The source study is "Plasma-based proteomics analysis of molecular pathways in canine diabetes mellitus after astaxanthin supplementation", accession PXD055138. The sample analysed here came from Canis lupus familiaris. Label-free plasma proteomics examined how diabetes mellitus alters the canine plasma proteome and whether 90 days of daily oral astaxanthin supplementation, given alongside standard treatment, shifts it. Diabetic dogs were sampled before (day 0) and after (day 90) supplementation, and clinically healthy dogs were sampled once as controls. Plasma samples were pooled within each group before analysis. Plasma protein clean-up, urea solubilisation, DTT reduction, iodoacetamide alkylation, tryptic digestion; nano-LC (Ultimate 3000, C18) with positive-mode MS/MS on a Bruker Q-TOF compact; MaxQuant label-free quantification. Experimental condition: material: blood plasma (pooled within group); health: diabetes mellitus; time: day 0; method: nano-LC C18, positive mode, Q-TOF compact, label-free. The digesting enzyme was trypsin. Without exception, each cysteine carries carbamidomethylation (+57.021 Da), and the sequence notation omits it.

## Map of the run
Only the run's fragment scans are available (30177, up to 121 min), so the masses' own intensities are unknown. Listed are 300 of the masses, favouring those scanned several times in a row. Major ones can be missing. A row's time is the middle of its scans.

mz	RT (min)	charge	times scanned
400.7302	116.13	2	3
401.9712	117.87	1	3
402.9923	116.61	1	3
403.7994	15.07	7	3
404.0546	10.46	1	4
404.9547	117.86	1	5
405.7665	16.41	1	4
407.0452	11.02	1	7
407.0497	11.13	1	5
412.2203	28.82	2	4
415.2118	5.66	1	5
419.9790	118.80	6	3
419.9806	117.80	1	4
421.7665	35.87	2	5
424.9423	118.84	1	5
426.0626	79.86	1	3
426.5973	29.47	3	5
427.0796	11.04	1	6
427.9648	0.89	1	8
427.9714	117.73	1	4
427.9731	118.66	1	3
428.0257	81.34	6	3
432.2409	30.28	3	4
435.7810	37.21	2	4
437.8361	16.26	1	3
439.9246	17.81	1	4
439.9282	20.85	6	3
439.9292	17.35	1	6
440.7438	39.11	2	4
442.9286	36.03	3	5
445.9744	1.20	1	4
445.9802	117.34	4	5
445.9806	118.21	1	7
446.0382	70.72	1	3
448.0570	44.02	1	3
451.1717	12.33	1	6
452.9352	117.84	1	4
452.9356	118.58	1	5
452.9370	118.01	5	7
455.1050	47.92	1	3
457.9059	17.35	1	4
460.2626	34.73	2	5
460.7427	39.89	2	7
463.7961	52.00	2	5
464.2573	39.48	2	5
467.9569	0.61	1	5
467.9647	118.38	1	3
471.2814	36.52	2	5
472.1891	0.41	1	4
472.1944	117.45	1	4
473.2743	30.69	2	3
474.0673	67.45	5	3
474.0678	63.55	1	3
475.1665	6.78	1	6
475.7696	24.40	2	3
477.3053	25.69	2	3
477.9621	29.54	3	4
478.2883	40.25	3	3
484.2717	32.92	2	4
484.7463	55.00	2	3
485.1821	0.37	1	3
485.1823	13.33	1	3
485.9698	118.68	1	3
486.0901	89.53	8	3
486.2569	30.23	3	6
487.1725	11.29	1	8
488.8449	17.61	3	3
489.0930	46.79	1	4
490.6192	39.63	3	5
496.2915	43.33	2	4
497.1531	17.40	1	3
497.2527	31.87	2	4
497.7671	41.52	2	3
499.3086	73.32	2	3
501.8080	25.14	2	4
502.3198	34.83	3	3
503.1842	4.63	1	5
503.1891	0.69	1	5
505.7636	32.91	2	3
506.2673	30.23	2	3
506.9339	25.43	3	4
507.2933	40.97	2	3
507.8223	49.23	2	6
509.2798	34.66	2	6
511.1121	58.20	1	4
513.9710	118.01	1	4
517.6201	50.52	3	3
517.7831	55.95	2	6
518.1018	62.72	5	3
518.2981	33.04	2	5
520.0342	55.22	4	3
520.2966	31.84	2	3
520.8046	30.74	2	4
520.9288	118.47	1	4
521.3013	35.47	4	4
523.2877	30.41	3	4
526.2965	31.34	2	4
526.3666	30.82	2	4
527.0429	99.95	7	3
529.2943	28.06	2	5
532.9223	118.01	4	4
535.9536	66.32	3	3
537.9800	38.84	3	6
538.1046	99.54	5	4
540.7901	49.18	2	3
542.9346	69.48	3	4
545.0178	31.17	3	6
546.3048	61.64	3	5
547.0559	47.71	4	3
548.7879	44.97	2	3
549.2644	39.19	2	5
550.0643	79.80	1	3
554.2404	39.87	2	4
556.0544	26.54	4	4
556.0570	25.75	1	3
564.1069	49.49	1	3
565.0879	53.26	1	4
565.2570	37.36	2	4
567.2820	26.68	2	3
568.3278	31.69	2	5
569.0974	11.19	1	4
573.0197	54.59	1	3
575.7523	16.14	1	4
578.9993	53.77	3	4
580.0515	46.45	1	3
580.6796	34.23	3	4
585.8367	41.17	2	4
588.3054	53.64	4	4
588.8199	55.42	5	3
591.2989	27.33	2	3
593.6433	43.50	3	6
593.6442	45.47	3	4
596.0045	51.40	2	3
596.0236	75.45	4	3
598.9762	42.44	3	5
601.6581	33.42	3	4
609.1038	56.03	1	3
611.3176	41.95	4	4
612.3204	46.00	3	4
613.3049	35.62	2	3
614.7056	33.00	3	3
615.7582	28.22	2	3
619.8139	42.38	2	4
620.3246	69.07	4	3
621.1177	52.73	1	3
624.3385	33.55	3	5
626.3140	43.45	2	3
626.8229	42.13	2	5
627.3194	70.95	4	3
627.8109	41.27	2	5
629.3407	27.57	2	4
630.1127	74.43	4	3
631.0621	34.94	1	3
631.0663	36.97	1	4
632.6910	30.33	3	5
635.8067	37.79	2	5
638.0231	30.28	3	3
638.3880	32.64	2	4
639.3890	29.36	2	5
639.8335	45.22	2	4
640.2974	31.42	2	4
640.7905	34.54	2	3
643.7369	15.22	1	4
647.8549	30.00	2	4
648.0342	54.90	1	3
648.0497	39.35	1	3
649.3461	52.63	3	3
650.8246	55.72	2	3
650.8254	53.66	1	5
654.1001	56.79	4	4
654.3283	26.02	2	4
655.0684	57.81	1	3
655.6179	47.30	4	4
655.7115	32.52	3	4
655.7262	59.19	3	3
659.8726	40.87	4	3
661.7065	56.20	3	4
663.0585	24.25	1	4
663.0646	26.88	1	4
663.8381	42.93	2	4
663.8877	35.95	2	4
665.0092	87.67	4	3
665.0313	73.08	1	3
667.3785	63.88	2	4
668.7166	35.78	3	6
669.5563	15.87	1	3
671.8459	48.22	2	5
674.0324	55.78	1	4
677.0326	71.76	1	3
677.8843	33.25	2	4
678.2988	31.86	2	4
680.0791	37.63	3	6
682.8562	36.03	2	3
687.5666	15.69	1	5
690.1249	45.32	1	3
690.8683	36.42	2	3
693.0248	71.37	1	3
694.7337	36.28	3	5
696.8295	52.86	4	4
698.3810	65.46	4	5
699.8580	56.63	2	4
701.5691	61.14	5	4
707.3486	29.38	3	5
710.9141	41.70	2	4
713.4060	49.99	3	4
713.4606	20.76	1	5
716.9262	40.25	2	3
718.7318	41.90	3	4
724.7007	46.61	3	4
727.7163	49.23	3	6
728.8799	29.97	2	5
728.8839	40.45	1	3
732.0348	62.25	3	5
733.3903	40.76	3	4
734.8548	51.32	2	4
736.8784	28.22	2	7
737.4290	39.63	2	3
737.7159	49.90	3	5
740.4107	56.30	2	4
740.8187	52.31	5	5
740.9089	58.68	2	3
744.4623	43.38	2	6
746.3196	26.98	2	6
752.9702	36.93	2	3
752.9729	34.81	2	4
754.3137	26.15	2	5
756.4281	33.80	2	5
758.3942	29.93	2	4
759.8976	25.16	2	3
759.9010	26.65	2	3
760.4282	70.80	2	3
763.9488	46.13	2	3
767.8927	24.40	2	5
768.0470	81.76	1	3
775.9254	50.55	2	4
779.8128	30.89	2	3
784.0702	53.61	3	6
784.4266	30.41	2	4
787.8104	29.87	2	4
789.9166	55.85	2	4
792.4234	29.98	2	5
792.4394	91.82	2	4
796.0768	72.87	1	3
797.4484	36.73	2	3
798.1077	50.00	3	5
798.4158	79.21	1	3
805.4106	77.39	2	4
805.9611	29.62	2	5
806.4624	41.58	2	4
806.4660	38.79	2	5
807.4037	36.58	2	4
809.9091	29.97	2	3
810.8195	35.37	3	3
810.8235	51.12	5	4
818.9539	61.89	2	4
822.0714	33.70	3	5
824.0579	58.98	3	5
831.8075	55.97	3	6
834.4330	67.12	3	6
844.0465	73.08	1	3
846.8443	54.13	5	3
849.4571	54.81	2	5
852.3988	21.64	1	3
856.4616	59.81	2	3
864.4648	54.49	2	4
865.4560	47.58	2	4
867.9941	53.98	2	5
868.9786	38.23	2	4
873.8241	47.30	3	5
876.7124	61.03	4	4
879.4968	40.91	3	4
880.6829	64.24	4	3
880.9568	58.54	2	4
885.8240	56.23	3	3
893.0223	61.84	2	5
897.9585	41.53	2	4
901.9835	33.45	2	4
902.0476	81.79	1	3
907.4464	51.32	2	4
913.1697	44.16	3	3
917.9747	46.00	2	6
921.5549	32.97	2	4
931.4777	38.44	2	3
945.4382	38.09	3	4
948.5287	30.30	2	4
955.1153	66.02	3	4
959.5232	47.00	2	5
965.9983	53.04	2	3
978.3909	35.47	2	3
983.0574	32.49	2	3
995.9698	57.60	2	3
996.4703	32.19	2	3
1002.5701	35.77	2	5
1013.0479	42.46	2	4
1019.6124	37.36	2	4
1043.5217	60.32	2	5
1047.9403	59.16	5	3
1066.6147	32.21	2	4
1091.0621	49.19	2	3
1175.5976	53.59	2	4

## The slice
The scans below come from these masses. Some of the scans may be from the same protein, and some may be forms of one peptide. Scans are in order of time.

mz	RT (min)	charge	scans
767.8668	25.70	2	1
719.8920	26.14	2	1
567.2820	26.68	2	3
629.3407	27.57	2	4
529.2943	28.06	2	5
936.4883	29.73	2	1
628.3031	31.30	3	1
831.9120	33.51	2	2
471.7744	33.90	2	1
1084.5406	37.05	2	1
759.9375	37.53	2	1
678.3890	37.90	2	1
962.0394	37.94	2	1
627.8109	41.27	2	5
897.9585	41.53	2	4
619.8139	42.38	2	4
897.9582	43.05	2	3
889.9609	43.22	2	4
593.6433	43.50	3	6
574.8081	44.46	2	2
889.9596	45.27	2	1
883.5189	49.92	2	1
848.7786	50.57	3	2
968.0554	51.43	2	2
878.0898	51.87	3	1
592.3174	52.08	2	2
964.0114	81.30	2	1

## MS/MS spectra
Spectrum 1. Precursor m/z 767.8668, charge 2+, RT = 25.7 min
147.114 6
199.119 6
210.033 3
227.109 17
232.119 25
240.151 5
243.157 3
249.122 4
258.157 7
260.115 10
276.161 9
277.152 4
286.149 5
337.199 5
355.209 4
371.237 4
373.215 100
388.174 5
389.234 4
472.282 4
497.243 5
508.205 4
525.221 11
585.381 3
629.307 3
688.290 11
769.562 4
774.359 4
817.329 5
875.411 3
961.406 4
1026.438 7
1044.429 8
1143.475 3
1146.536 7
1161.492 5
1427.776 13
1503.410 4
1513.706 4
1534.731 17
Sequence: CVQHYEGSTVPEK selected as M+1
Match confidence: 99%
Peak identities:
147.114: y1
227.109: PE internal
232.119: a2
258.157: y2-18
260.115: b2
276.161: y2
355.209: y3-18
373.215: y3
388.174: b3
472.282: y4
508.205: b4-17
525.221: b4
629.307: y11-17(2+)
688.290: b5
817.329: b6
961.406: b8
1044.429: b9-18
1143.475: b10-18
1146.536: y10
1161.492: b10

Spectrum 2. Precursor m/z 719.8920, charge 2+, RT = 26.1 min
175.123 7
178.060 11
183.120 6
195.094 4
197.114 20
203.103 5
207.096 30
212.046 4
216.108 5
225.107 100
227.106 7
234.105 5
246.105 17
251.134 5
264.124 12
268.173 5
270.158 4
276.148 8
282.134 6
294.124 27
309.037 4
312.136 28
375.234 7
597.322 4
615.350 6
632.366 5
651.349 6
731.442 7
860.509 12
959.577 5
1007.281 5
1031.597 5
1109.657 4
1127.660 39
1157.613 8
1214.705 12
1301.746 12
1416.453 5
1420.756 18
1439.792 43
Sequence: HSSPAVEVKETVR
Match confidence: 99%
Peak identities:
175.123: y1
197.114: a2
207.096: b2-18
225.107: b2
268.173: PAV internal
294.124: b3-18
312.136: b3
375.234: y3
615.350: y5-17
632.366: y5
651.349: y12(2+)
731.442: y6
860.509: y7
959.577: y8
1109.657: y10-18
1127.660: y10
1214.705: y11
1301.746: y12

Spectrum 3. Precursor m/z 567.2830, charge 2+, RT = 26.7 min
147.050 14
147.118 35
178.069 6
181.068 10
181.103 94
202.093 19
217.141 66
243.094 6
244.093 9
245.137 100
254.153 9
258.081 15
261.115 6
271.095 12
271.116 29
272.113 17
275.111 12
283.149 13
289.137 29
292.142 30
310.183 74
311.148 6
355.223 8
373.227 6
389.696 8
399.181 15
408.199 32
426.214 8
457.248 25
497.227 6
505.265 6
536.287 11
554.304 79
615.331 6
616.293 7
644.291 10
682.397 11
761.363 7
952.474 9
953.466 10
Sequence: YQCKPFYK
Match confidence: 99%
Peak identities:
147.118: y1
275.111: b2-17
310.183: y2
373.227: KPF internal
408.199: PFY internal
457.248: y3
536.287: y4-18
554.304: y4
682.397: y5
953.466: y7-17

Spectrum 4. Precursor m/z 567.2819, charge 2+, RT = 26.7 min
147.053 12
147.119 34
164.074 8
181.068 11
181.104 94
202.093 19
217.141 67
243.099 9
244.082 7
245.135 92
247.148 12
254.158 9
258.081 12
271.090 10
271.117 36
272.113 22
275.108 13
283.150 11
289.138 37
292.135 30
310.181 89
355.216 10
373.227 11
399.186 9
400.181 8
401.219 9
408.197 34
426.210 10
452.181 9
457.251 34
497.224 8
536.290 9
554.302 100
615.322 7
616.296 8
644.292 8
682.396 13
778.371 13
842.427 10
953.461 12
The same precursor as scan 3 and at about the same time. The peaks in common include scan 3's y1, y2, y3, y4 and y5.
Sequence: YQCKPFYK
Match confidence: 99%
Peak identities:
147.119: y1
275.108: b2-17
292.135: b2
310.181: y2
373.227: KPF internal
408.197: PFY internal
452.181: b3
457.251: y3
536.290: y4-18
554.302: y4
682.396: y5
842.427: y6
953.461: y7-17

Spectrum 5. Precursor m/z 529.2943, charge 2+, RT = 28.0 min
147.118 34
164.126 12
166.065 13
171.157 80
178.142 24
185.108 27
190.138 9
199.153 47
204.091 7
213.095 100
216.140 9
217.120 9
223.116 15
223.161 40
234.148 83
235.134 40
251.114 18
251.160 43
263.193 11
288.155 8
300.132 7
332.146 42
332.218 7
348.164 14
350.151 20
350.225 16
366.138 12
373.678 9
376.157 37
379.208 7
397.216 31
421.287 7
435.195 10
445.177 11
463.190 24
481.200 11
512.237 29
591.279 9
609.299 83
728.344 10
Sequence: VVLHPDYSK
Match confidence: 99%
Peak identities:
147.118: y1
171.157: a2
199.153: b2
216.140: y2-18
217.120: y2-17
234.148: y2
350.151: HPD internal
350.225: VLH internal
366.138: DYS internal
373.678: y6(2+)
376.157: PDY internal
379.208: y3-18
397.216: y3
463.190: PDYS internal
512.237: y4
591.279: y5-18
609.299: y5
728.344: y6-18

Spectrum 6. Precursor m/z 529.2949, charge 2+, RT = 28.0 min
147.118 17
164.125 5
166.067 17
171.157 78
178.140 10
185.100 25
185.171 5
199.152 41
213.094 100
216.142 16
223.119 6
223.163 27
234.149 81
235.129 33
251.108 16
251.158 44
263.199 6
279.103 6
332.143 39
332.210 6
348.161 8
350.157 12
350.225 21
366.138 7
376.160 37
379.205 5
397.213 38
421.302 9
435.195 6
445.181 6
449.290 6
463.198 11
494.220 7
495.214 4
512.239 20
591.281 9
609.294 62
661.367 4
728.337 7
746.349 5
The same precursor as scan 5 and at about the same time. The peaks in common include scan 5's b2, y1, y2, y3, y4 and y5.
Sequence: VVLHPDYSK
Match confidence: 99%
Peak identities:
147.118: y1
171.157: a2
199.152: b2
216.142: y2-18
234.149: y2
350.225: VLH internal
366.138: DYS internal
376.160: PDY internal
379.205: y3-18
397.213: y3
421.302: a4
449.290: b4
494.220: y4-18
495.214: y4-17
512.239: y4
591.281: y5-18
609.294: y5
661.367: b6
728.337: y6-18
746.349: y6

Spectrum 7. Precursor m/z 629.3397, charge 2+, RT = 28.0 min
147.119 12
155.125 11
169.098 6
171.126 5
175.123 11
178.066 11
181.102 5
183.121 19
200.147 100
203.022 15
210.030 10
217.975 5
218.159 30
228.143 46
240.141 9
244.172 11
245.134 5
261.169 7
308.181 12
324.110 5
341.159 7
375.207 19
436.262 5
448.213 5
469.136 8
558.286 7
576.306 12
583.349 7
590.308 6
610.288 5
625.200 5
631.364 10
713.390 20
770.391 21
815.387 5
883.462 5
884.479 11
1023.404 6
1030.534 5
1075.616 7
Sequence: NLFLGHKDDAK
Match confidence: 99%
Peak identities:
147.119: y1
200.147: a2
218.159: y2
228.143: b2
308.181: LGH internal
375.207: b3
448.213: y4
558.286: y5-18
576.306: y5
713.390: y6
770.391: y7
883.462: y8
1030.534: y9

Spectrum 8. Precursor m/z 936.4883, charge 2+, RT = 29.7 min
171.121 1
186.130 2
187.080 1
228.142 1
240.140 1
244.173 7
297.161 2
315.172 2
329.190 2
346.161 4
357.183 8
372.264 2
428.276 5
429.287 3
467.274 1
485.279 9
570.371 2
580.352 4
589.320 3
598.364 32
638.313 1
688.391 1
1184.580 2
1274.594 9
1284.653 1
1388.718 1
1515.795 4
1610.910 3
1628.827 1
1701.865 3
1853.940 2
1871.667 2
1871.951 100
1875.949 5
Sequence: AVGEKLPECEAVCGKPK
Match confidence: 99%
Peak identities:
171.121: b2
228.142: b3
244.173: y2
297.161: GEK-18 internal
315.172: GEK internal
329.190: a4
346.161: CGK internal
357.183: b4
372.264: y3
429.287: y4
467.274: b5-18
485.279: b5
570.371: a6
580.352: b6-18
589.320: y5
598.364: b6
688.391: y6
1184.580: b11
1274.594: y11
1515.795: y13
1628.827: b15
1701.865: y15
1871.951: p

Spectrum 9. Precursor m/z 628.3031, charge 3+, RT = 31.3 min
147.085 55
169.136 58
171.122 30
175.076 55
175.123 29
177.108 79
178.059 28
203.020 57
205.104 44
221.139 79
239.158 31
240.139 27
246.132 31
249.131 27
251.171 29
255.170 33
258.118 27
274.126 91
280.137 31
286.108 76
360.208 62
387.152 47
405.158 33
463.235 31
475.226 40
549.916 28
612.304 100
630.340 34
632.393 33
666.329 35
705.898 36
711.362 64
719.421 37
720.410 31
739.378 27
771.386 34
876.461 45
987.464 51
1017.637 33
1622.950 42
Sequence: SSETFSQKFEVHDANR selected as M+1
Match confidence: 95%
Peak identities:
147.085: a2
175.076: b2
175.123: y1
286.108: b3-18
360.208: y3
387.152: b4-18
405.158: b4
475.226: y4
612.304: y5
711.362: y6
739.378: y12(2+)
987.464: y8

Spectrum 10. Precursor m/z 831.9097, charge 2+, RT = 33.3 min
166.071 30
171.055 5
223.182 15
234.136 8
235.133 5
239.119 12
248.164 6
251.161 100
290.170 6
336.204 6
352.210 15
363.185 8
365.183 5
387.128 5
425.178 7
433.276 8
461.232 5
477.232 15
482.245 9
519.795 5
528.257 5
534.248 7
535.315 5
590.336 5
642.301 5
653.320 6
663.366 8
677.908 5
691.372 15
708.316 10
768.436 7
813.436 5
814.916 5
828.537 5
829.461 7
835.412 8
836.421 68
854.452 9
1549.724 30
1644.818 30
Sequence: LHTEGDGVYTLNSEK
Match confidence: 99%
Peak identities:
251.161: b2
352.210: b3
363.185: y3
425.178: HTEG internal
477.232: y4
528.257: b10-18(2+)
590.336: y5
642.301: b12-17(2+)
653.320: b6
691.372: y6
836.421: y7-18
854.452: y7
1549.724: y14

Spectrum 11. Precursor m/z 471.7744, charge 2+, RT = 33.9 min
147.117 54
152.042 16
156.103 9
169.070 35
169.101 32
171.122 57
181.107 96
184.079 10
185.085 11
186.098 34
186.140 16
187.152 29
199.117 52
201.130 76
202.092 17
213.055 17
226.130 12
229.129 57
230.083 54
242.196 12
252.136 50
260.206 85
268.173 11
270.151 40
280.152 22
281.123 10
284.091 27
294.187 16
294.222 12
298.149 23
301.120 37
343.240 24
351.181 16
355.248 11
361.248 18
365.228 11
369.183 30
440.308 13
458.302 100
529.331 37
Sequence: ANDIAPTLK
Match confidence: 99%
Peak identities:
147.117: y1
252.136: APT-18 internal
260.206: y2
270.151: APT internal
284.091: b3-17
301.120: b3
343.240: y3-18
361.248: y3
440.308: y4-18
458.302: y4
529.331: y5

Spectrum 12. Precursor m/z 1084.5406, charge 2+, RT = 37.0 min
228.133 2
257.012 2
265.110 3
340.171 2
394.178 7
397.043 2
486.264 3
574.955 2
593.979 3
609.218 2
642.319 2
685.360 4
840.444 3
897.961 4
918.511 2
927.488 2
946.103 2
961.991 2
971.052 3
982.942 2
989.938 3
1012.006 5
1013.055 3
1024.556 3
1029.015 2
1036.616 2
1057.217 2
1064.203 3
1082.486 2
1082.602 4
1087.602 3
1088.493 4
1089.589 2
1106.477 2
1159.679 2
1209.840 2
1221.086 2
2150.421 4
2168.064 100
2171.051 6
Sequence: LPECEAVCGKPKNPVDQVQ
Match confidence: 90%
Peak identities:
685.360: y6
840.444: b15(2+)
897.961: b16(2+)
927.488: y8
961.991: b17(2+)
1024.556: y9

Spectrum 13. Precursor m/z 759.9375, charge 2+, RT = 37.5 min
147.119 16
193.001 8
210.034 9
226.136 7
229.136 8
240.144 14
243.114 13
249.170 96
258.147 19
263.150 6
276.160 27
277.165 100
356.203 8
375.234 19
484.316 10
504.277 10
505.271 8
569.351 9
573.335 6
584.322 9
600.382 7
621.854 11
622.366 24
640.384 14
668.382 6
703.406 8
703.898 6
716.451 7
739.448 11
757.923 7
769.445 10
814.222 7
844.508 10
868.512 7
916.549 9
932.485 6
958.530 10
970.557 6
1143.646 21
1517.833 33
Sequence: LYVGKNQLVEVEK
Match confidence: 99%
Peak identities:
147.119: y1
243.114: NQ internal
249.170: a2
258.147: y2-18
276.160: y2
277.165: b2
356.203: NQL internal
375.234: y3
504.277: y4
621.854: y11(2+)
622.366: b11(2+)
703.406: y12(2+)
703.898: y12(2+) iso1
716.451: y6
844.508: y7
916.549: b8
958.530: y8
1143.646: y10

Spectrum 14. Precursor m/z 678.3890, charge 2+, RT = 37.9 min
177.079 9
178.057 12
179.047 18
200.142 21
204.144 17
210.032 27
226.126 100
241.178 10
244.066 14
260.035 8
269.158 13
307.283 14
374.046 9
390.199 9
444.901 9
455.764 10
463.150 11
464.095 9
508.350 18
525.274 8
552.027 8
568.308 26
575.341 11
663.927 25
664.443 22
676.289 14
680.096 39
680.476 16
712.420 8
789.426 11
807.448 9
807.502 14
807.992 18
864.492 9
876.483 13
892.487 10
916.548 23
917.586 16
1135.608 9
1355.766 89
Sequence: not identified

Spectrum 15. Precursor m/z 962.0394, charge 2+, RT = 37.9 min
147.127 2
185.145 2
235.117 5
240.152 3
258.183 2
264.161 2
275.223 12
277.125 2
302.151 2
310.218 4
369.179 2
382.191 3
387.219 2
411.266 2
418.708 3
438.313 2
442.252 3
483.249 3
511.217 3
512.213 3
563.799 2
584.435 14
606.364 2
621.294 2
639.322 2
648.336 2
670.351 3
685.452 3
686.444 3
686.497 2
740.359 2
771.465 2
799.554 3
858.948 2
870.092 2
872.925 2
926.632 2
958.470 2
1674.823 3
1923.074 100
Sequence: AYFEKTQEQLTPLVKK
Match confidence: 99%
Peak identities:
235.117: b2
258.183: y2-17
275.223: y2
310.218: PLV internal
382.191: b3
411.266: TPLV internal
438.313: PLVK internal
511.217: b4
584.435: y5
621.294: b5-18
639.322: b5
670.351: b11(2+)
685.452: y6
686.444: y6 iso1
740.359: b6
771.465: y13(2+)
926.632: y8

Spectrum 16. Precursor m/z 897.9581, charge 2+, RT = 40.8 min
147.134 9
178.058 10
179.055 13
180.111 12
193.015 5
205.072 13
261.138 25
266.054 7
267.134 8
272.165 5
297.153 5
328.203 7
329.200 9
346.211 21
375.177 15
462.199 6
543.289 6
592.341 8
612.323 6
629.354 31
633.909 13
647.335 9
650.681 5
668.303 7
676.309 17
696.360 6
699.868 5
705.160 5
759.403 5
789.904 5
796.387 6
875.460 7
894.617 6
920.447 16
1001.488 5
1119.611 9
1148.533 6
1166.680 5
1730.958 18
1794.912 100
Sequence: IM[Oxidation]GGSVDAKGSFPWQAK
Match confidence: 90%
Peak identities:
261.138: b2
328.203: y3-18
329.200: y3-17
346.211: y3
375.177: b4
462.199: b5
543.289: b6-18
612.323: y5-17
629.354: y5
676.309: b7
759.403: y6-17
875.460: b9
920.447: y8
1001.488: b11-18
1119.611: y10
1148.533: b12-18
1794.912: p

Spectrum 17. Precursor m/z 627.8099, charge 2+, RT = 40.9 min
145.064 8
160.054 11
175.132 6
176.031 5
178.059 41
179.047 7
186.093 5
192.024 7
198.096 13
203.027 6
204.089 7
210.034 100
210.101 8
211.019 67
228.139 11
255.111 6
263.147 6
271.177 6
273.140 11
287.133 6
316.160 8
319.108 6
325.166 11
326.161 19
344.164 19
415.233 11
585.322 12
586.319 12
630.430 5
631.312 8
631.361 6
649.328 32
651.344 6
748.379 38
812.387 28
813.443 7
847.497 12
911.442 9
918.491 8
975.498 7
Sequence: GSAGAVYPM[Oxidation]VMR
Match confidence: 45%
Lower-ranked matches: GSAGAVYPMVM[Oxidation]R - 45%
Peak identities (first sequence):
145.064: b2
198.096: b3-18
255.111: b4-18
326.161: b5-18
344.164: b5
585.322: y5-64
649.328: y5
812.387: y6
911.442: y7
918.491: y8-64

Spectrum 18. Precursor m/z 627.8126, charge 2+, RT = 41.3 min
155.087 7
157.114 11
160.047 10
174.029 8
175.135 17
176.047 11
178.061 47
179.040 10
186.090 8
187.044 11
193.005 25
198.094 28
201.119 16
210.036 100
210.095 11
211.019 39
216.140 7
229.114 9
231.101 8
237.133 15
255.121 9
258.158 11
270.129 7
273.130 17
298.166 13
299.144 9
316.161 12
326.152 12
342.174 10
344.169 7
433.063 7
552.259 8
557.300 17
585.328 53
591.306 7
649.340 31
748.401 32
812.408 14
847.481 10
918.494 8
Sequence: GSAGAVYPMVM[Oxidation]R
Match confidence: 55%
Lower-ranked matches: GSAGAVYPM[Oxidation]VMR - 35%
Peak identities (first sequence):
157.114: y1-18
198.094: b3-18
255.121: b4-18
273.130: b4
344.169: b5
649.340: y5
748.401: y6-64
812.408: y6
847.481: y7-64

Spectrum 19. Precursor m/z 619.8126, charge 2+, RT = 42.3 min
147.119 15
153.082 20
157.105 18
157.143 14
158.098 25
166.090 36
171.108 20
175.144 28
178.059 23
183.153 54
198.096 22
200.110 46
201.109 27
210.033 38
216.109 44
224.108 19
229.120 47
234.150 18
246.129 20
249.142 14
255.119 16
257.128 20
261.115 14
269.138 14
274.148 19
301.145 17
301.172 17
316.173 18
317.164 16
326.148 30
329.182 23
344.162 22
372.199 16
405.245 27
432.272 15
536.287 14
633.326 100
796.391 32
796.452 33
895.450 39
Sequence: GSAGAVYPMVMR
Match confidence: 90%
Peak identities:
158.098: y1-17
198.096: b3-18
255.119: b4-18
326.148: b5-18
344.162: b5
405.245: y3
536.287: y4
633.326: y5
796.391: y6
895.450: y7

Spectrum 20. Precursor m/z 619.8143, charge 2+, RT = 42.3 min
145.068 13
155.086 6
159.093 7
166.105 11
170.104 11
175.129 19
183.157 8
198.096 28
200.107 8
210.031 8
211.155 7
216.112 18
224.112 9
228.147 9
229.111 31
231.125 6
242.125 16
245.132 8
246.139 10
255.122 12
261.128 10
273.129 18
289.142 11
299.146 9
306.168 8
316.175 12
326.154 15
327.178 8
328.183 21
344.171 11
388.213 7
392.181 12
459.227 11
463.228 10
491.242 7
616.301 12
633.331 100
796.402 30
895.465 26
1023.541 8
The same precursor as scan 19 and at about the same time. The peaks in common include that scan's b5, y5, y6 and y7.
Sequence: GSAGAVYPMVMR
Match confidence: 99%
Peak identities:
145.068: b2
175.129: y1
198.096: b3-18
200.107: AGA internal
216.112: b3
245.132: a4
255.122: b4-18
273.129: b4
289.142: y2-17
306.168: y2
316.175: a5
326.154: b5-18
328.183: PMV internal
344.171: b5
388.213: y3-17
459.227: PMVM internal
491.242: VYPM internal
616.301: y5-17
633.331: y5
796.402: y6
895.465: y7
1023.541: y9

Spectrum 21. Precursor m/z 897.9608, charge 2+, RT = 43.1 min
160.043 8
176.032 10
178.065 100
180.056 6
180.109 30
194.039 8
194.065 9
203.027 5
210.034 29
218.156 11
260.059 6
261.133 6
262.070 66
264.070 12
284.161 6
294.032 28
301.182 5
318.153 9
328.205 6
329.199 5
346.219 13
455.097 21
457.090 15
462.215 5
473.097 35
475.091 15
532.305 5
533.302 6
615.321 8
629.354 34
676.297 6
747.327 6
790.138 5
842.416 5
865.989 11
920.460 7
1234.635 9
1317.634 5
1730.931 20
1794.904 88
Same precursor as scan 16, but 2 min later. The peaks in common include that scan's b2, b7, y3, y5 and y8.
Sequence: IM[Oxidation]GGSVDAKGSFPWQAK
Match confidence: 99%
Peak identities:
218.156: y2
261.133: b2
318.153: b3
328.205: y3-18
329.199: y3-17
346.219: y3
462.215: b5
532.305: y4
629.354: y5
676.297: b7
747.327: b8
920.460: y8
1234.635: y11
1794.904: p

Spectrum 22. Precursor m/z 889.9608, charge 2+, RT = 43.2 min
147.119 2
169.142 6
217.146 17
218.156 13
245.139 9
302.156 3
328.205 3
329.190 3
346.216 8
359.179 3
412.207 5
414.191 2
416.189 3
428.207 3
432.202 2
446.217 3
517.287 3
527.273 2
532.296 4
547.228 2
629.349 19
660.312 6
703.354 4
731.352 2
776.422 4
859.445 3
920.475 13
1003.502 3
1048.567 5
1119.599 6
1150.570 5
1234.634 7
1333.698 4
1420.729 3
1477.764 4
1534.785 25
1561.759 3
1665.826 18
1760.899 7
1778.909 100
Against scan 16, the neutral mass is about 15.99 Da lighter. Shared peaks include scan 16's y3, y5 and y10. Shifted by that mass: scan 16's b2 to 245.139, b4 to 359.179, b7 to 660.312.
Sequence: IMGGSVDAKGSFPWQAK
Match confidence: 99%
Peak identities:
147.119: y1
218.156: y2
245.139: b2
302.156: b3
328.205: y3-18
329.190: y3-17
346.216: y3
359.179: b4
412.207: PWQ internal
428.207: b5-18
446.217: b5
527.273: b6-18
532.296: y4
629.349: y5
660.312: b7
703.354: a8
731.352: b8
776.422: y6
859.445: b9
920.475: y8
1003.502: b11
1048.567: y9
1119.599: y10
1150.570: b12
1234.634: y11
1333.698: y12
1420.729: y13
1477.764: y14
1534.785: y15
1561.759: b15
1665.826: y16
1778.909: p

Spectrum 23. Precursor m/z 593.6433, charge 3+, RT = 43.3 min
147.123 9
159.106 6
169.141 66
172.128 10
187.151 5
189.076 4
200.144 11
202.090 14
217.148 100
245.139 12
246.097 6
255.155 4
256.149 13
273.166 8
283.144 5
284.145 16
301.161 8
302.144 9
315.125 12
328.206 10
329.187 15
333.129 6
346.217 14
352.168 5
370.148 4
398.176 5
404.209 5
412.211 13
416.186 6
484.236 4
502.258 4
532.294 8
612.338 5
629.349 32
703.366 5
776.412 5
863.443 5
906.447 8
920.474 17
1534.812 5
The same neutral mass as scan 22, at another charge and at about the same time. Shared peaks include that scan's b2, y3, y4, y5, y6, y8 and y15.
Sequence: IMGGSVDAKGSFPWQAK
Match confidence: 99%
Peak identities:
200.144: y2-18
217.148: a2
245.139: b2
246.097: MGG internal
284.145: b3-18
302.144: b3
328.206: y3-18
329.187: y3-17
333.129: MGGS internal
346.217: y3
502.258: b11(2+)
532.294: y4
612.338: y5-17
629.349: y5
776.412: y6
863.443: y7
920.474: y8
1534.812: y15

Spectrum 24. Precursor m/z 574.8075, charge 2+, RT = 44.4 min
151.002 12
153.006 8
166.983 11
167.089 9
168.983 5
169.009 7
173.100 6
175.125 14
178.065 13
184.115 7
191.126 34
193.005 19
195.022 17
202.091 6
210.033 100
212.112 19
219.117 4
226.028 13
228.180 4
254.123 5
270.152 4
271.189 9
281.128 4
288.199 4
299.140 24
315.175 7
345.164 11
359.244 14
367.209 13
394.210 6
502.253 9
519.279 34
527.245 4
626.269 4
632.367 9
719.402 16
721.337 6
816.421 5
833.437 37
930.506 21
Sequence: AFPNSLCALR
Match confidence: 99%
Peak identities:
175.125: y1
191.126: a2
219.117: b2
271.189: y2-17
281.128: PNS-18 internal
288.199: y2
299.140: PNS internal
315.175: NSL internal
345.164: LCA internal
359.244: y3
502.253: y4-17
519.279: y4
632.367: y5
719.402: y6
816.421: y7-17
833.437: y7
930.506: y8

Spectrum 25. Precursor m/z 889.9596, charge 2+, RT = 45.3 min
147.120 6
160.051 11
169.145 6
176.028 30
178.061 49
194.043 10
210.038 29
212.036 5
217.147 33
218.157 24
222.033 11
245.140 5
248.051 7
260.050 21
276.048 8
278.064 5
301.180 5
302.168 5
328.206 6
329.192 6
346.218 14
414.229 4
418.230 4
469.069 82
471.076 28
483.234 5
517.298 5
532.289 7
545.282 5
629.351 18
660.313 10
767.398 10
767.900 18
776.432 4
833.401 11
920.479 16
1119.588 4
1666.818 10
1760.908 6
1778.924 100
Same precursor as scan 22, but 2 min later. The peaks in common include scan 22's y1, y2, y3, y4, y5, y6, y8 and y10.
Sequence: IMGGSVDAKGSFPWQAK
Match confidence: 99%
Peak identities:
147.120: y1
217.147: a2
218.157: y2
245.140: b2
302.168: b3
328.206: y3-18
329.192: y3-17
346.218: y3
532.289: y4
545.282: b6
629.351: y5
660.313: b7
767.900: y15(2+)
776.432: y6
833.401: y16(2+)
920.479: y8
1119.588: y10
1778.924: p

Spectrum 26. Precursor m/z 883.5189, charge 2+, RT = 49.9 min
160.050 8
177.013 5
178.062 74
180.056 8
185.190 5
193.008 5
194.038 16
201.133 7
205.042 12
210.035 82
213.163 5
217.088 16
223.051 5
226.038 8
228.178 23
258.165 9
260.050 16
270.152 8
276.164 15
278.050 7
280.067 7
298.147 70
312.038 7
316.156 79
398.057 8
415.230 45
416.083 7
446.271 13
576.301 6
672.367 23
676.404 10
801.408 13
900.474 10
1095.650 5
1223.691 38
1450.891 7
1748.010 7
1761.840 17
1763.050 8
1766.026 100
Sequence: DTVVKPLLVEPEGIEK
Match confidence: 99%
Peak identities:
213.163: LV internal
217.088: b2
228.178: VK internal
276.164: y2
298.147: b3-18
316.156: b3
415.230: b4
446.271: y4
672.367: y6
676.404: y12(2+)
801.408: y7
900.474: y8
1223.691: y11
1450.891: y13
1766.026: p

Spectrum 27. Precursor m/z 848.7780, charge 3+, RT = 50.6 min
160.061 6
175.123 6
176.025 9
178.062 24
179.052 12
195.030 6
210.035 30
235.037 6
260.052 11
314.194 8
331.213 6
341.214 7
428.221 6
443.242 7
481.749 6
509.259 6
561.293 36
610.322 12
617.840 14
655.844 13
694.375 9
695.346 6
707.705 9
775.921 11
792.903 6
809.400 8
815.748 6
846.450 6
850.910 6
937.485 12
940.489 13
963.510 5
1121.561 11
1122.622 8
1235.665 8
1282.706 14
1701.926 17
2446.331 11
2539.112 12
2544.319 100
Sequence: VPIDERVMPICLPSKDYAEVGR
Match confidence: 90%
Peak identities:
175.123: y1
314.194: y3-17
331.213: y3
428.221: PSKD internal
443.242: y4-17
561.293: y10(2+)
617.840: y11(2+)
655.844: b11(2+)
694.375: y6
809.400: y7
937.485: y8
940.489: b8
1121.561: y10
2544.319: p

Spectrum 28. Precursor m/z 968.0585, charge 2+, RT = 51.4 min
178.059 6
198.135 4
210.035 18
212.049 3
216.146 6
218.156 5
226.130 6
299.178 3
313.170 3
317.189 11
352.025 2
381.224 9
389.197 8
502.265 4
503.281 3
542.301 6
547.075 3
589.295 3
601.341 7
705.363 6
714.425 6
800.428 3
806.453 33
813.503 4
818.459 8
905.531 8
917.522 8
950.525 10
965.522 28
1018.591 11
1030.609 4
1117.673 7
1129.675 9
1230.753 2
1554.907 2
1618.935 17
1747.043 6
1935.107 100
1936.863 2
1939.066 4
Sequence: TSKPQYLVLVPSQLYAK
Match confidence: 99%
Peak identities:
218.156: y2
299.178: b3-18
317.189: b3
381.224: y3
542.301: b5
601.341: PQYLV internal
705.363: b6
714.425: PQYLVL internal
800.428: b7-18
806.453: y7
818.459: b7
905.531: y8
917.522: b8
1018.591: y9
1030.609: b9
1117.673: y10
1129.675: b10
1230.753: y11
1554.907: b14
1618.935: y14
1747.043: y15
1935.107: p

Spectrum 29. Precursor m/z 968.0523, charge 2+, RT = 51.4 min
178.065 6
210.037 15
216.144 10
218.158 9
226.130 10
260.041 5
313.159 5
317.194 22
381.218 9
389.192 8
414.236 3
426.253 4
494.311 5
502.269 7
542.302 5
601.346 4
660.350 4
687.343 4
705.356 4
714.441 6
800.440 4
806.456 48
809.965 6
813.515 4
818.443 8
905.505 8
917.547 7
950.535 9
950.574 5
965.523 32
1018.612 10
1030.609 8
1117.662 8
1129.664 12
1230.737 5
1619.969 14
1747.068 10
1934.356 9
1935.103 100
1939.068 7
Same precursor as scan 28 and at about the same time. Recurring here: that scan's b10, y2, y3, y7, y9, y10, y11 and y15.
Sequence: TSKPQYLVLVPSQLYAK
Match confidence: 99%
Peak identities:
218.158: y2
313.159: PSQ internal
317.194: b3
381.218: y3
389.192: PQY internal
414.236: b4
494.311: y4
502.269: PQYL internal
542.302: b5
601.346: PQYLV internal
660.350: PSQLYA internal
687.343: b6-18
705.356: b6
800.440: b7-18
806.456: y7
809.965: y14(2+)
818.443: b7
905.505: y8
917.547: y16(2+)
1018.612: y9
1030.609: b9
1117.662: y10
1129.664: b10
1230.737: y11
1747.068: y15
1935.103: p

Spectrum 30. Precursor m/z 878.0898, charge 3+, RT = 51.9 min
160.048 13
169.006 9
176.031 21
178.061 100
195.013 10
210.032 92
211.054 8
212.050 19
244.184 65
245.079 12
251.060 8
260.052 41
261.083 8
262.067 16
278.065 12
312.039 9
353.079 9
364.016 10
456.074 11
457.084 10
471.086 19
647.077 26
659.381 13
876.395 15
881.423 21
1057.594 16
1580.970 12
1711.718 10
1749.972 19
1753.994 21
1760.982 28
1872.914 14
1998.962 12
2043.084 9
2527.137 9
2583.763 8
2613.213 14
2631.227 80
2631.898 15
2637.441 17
Sequence: EDSEQCIHAEDFIHEGIIYTPK selected as M+1
Match confidence: 60%
Peak identities:
245.079: b2
659.381: y11(2+)
1057.594: y9
1711.718: b14
2631.227: p

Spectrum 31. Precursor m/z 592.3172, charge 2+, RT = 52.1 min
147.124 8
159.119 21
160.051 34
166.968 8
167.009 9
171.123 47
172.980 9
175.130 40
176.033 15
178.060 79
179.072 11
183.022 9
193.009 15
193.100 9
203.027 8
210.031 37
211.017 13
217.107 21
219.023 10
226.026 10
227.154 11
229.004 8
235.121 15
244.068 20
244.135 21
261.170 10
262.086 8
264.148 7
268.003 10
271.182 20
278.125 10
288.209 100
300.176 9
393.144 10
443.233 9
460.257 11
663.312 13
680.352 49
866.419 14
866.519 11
Sequence: GIFSVGYGDLR
Match confidence: 90%
Peak identities:
271.182: y2-17
288.209: y2
300.176: b3-18
393.144: GYGD internal
443.233: y4-17
460.257: y4
663.312: y6-17
680.352: y6
866.419: y8

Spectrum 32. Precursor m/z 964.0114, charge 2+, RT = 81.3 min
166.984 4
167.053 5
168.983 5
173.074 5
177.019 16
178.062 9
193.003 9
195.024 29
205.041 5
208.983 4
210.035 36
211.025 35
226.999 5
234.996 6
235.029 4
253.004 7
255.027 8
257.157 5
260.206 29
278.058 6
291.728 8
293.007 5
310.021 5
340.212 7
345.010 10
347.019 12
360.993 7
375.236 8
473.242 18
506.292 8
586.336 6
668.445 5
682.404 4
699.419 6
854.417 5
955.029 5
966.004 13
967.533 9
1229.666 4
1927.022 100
Sequence: KAGTDLLNFLSNFMDLK
Match confidence: 90%
Peak identities:
257.157: b3
260.206: y2
340.212: b4-18
375.236: y3
473.242: b5
506.292: y4
586.336: b6
682.404: b7-17
699.419: b7
854.417: y7
955.029: p-18(2+)
967.533: y8
1927.022: p

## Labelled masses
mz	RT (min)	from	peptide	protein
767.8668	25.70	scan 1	CVQHYEGSTVPEK selected as M+1	HP
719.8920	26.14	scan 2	HSSPAVEVKETVR	Pregnancy zone protein-like (A0A8P0NTM6)
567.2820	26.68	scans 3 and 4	YQCKPFYK	HP
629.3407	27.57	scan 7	NLFLGHKDDAK	HP
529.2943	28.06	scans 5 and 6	VVLHPDYSK	HP
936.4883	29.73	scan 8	AVGEKLPECEAVCGKPK	HP
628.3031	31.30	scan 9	SSETFSQKFEVHDANR selected as M+1	Pregnancy zone protein-like (A0A8P0NTM6)
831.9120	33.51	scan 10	LHTEGDGVYTLNSEK	HP
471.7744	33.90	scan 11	ANDIAPTLK	HP
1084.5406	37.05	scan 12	LPECEAVCGKPKNPVDQVQ	HP
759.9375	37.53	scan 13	LYVGKNQLVEVEK	HP
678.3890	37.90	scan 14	not assigned	-
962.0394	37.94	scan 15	AYFEKTQEQLTPLVKK	APOA2
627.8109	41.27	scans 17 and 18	GSAGAVYPMVM[Oxidation]R (site uncertain)	Pregnancy zone protein-like (A0A8P0NTM6)
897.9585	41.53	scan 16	IM[Oxidation]GGSVDAKGSFPWQAK	HP
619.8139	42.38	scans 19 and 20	GSAGAVYPMVMR	Pregnancy zone protein-like (A0A8P0NTM6)
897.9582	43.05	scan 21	IM[Oxidation]GGSVDAKGSFPWQAK	HP
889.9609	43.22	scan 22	IMGGSVDAKGSFPWQAK	HP
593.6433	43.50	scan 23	IMGGSVDAKGSFPWQAK	HP
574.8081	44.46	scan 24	AFPNSLCALR	Pregnancy zone protein-like (A0A8P0NTM6)
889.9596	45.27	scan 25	IMGGSVDAKGSFPWQAK	HP
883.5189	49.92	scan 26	DTVVKPLLVEPEGIEK	Pregnancy zone protein-like (A0A8P0NTM6)
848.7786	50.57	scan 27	VPIDERVMPICLPSKDYAEVGR	HP
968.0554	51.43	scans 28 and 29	TSKPQYLVLVPSQLYAK	Pregnancy zone protein-like (A0A8P0NTM6)
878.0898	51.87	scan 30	EDSEQCIHAEDFIHEGIIYTPK selected as M+1 (uncertain)	Pregnancy zone protein-like (A0A8P0NTM6), if the peptide is right
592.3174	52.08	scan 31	GIFSVGYGDLR	Pregnancy zone protein-like (A0A8P0NTM6)
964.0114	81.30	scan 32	KAGTDLLNFLSNFMDLK	APOA2

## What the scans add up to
- Scans 1, 3, 4, 5, 6, 7, 8, 10, 11, 12, 13, 16, 21, 22, 23, 25 and 27: 11 peptides of Haptoglobin (HP, P19006). These scans cover residues 32-54, 60-83, 85-101, 126-167, 179-200 and 232-244 of its 329 residues.
- Scans 2, 9, 17, 18, 19, 20, 24, 26, 28, 29 and 31: 7 peptides of Pregnancy zone protein-like (LOC611458, A0A8P0NTM6). These scans cover residues 25-41, 586-595, 623-633, 711-735, 900-915 and 1283-1298 of its 1478 residues. Scan 30 may belong here too.
- Scans 15 and 32: 2 peptides of Apolipoprotein A-II (APOA2, E2RAK7). These scans cover residues 63-94 of its 100 residues.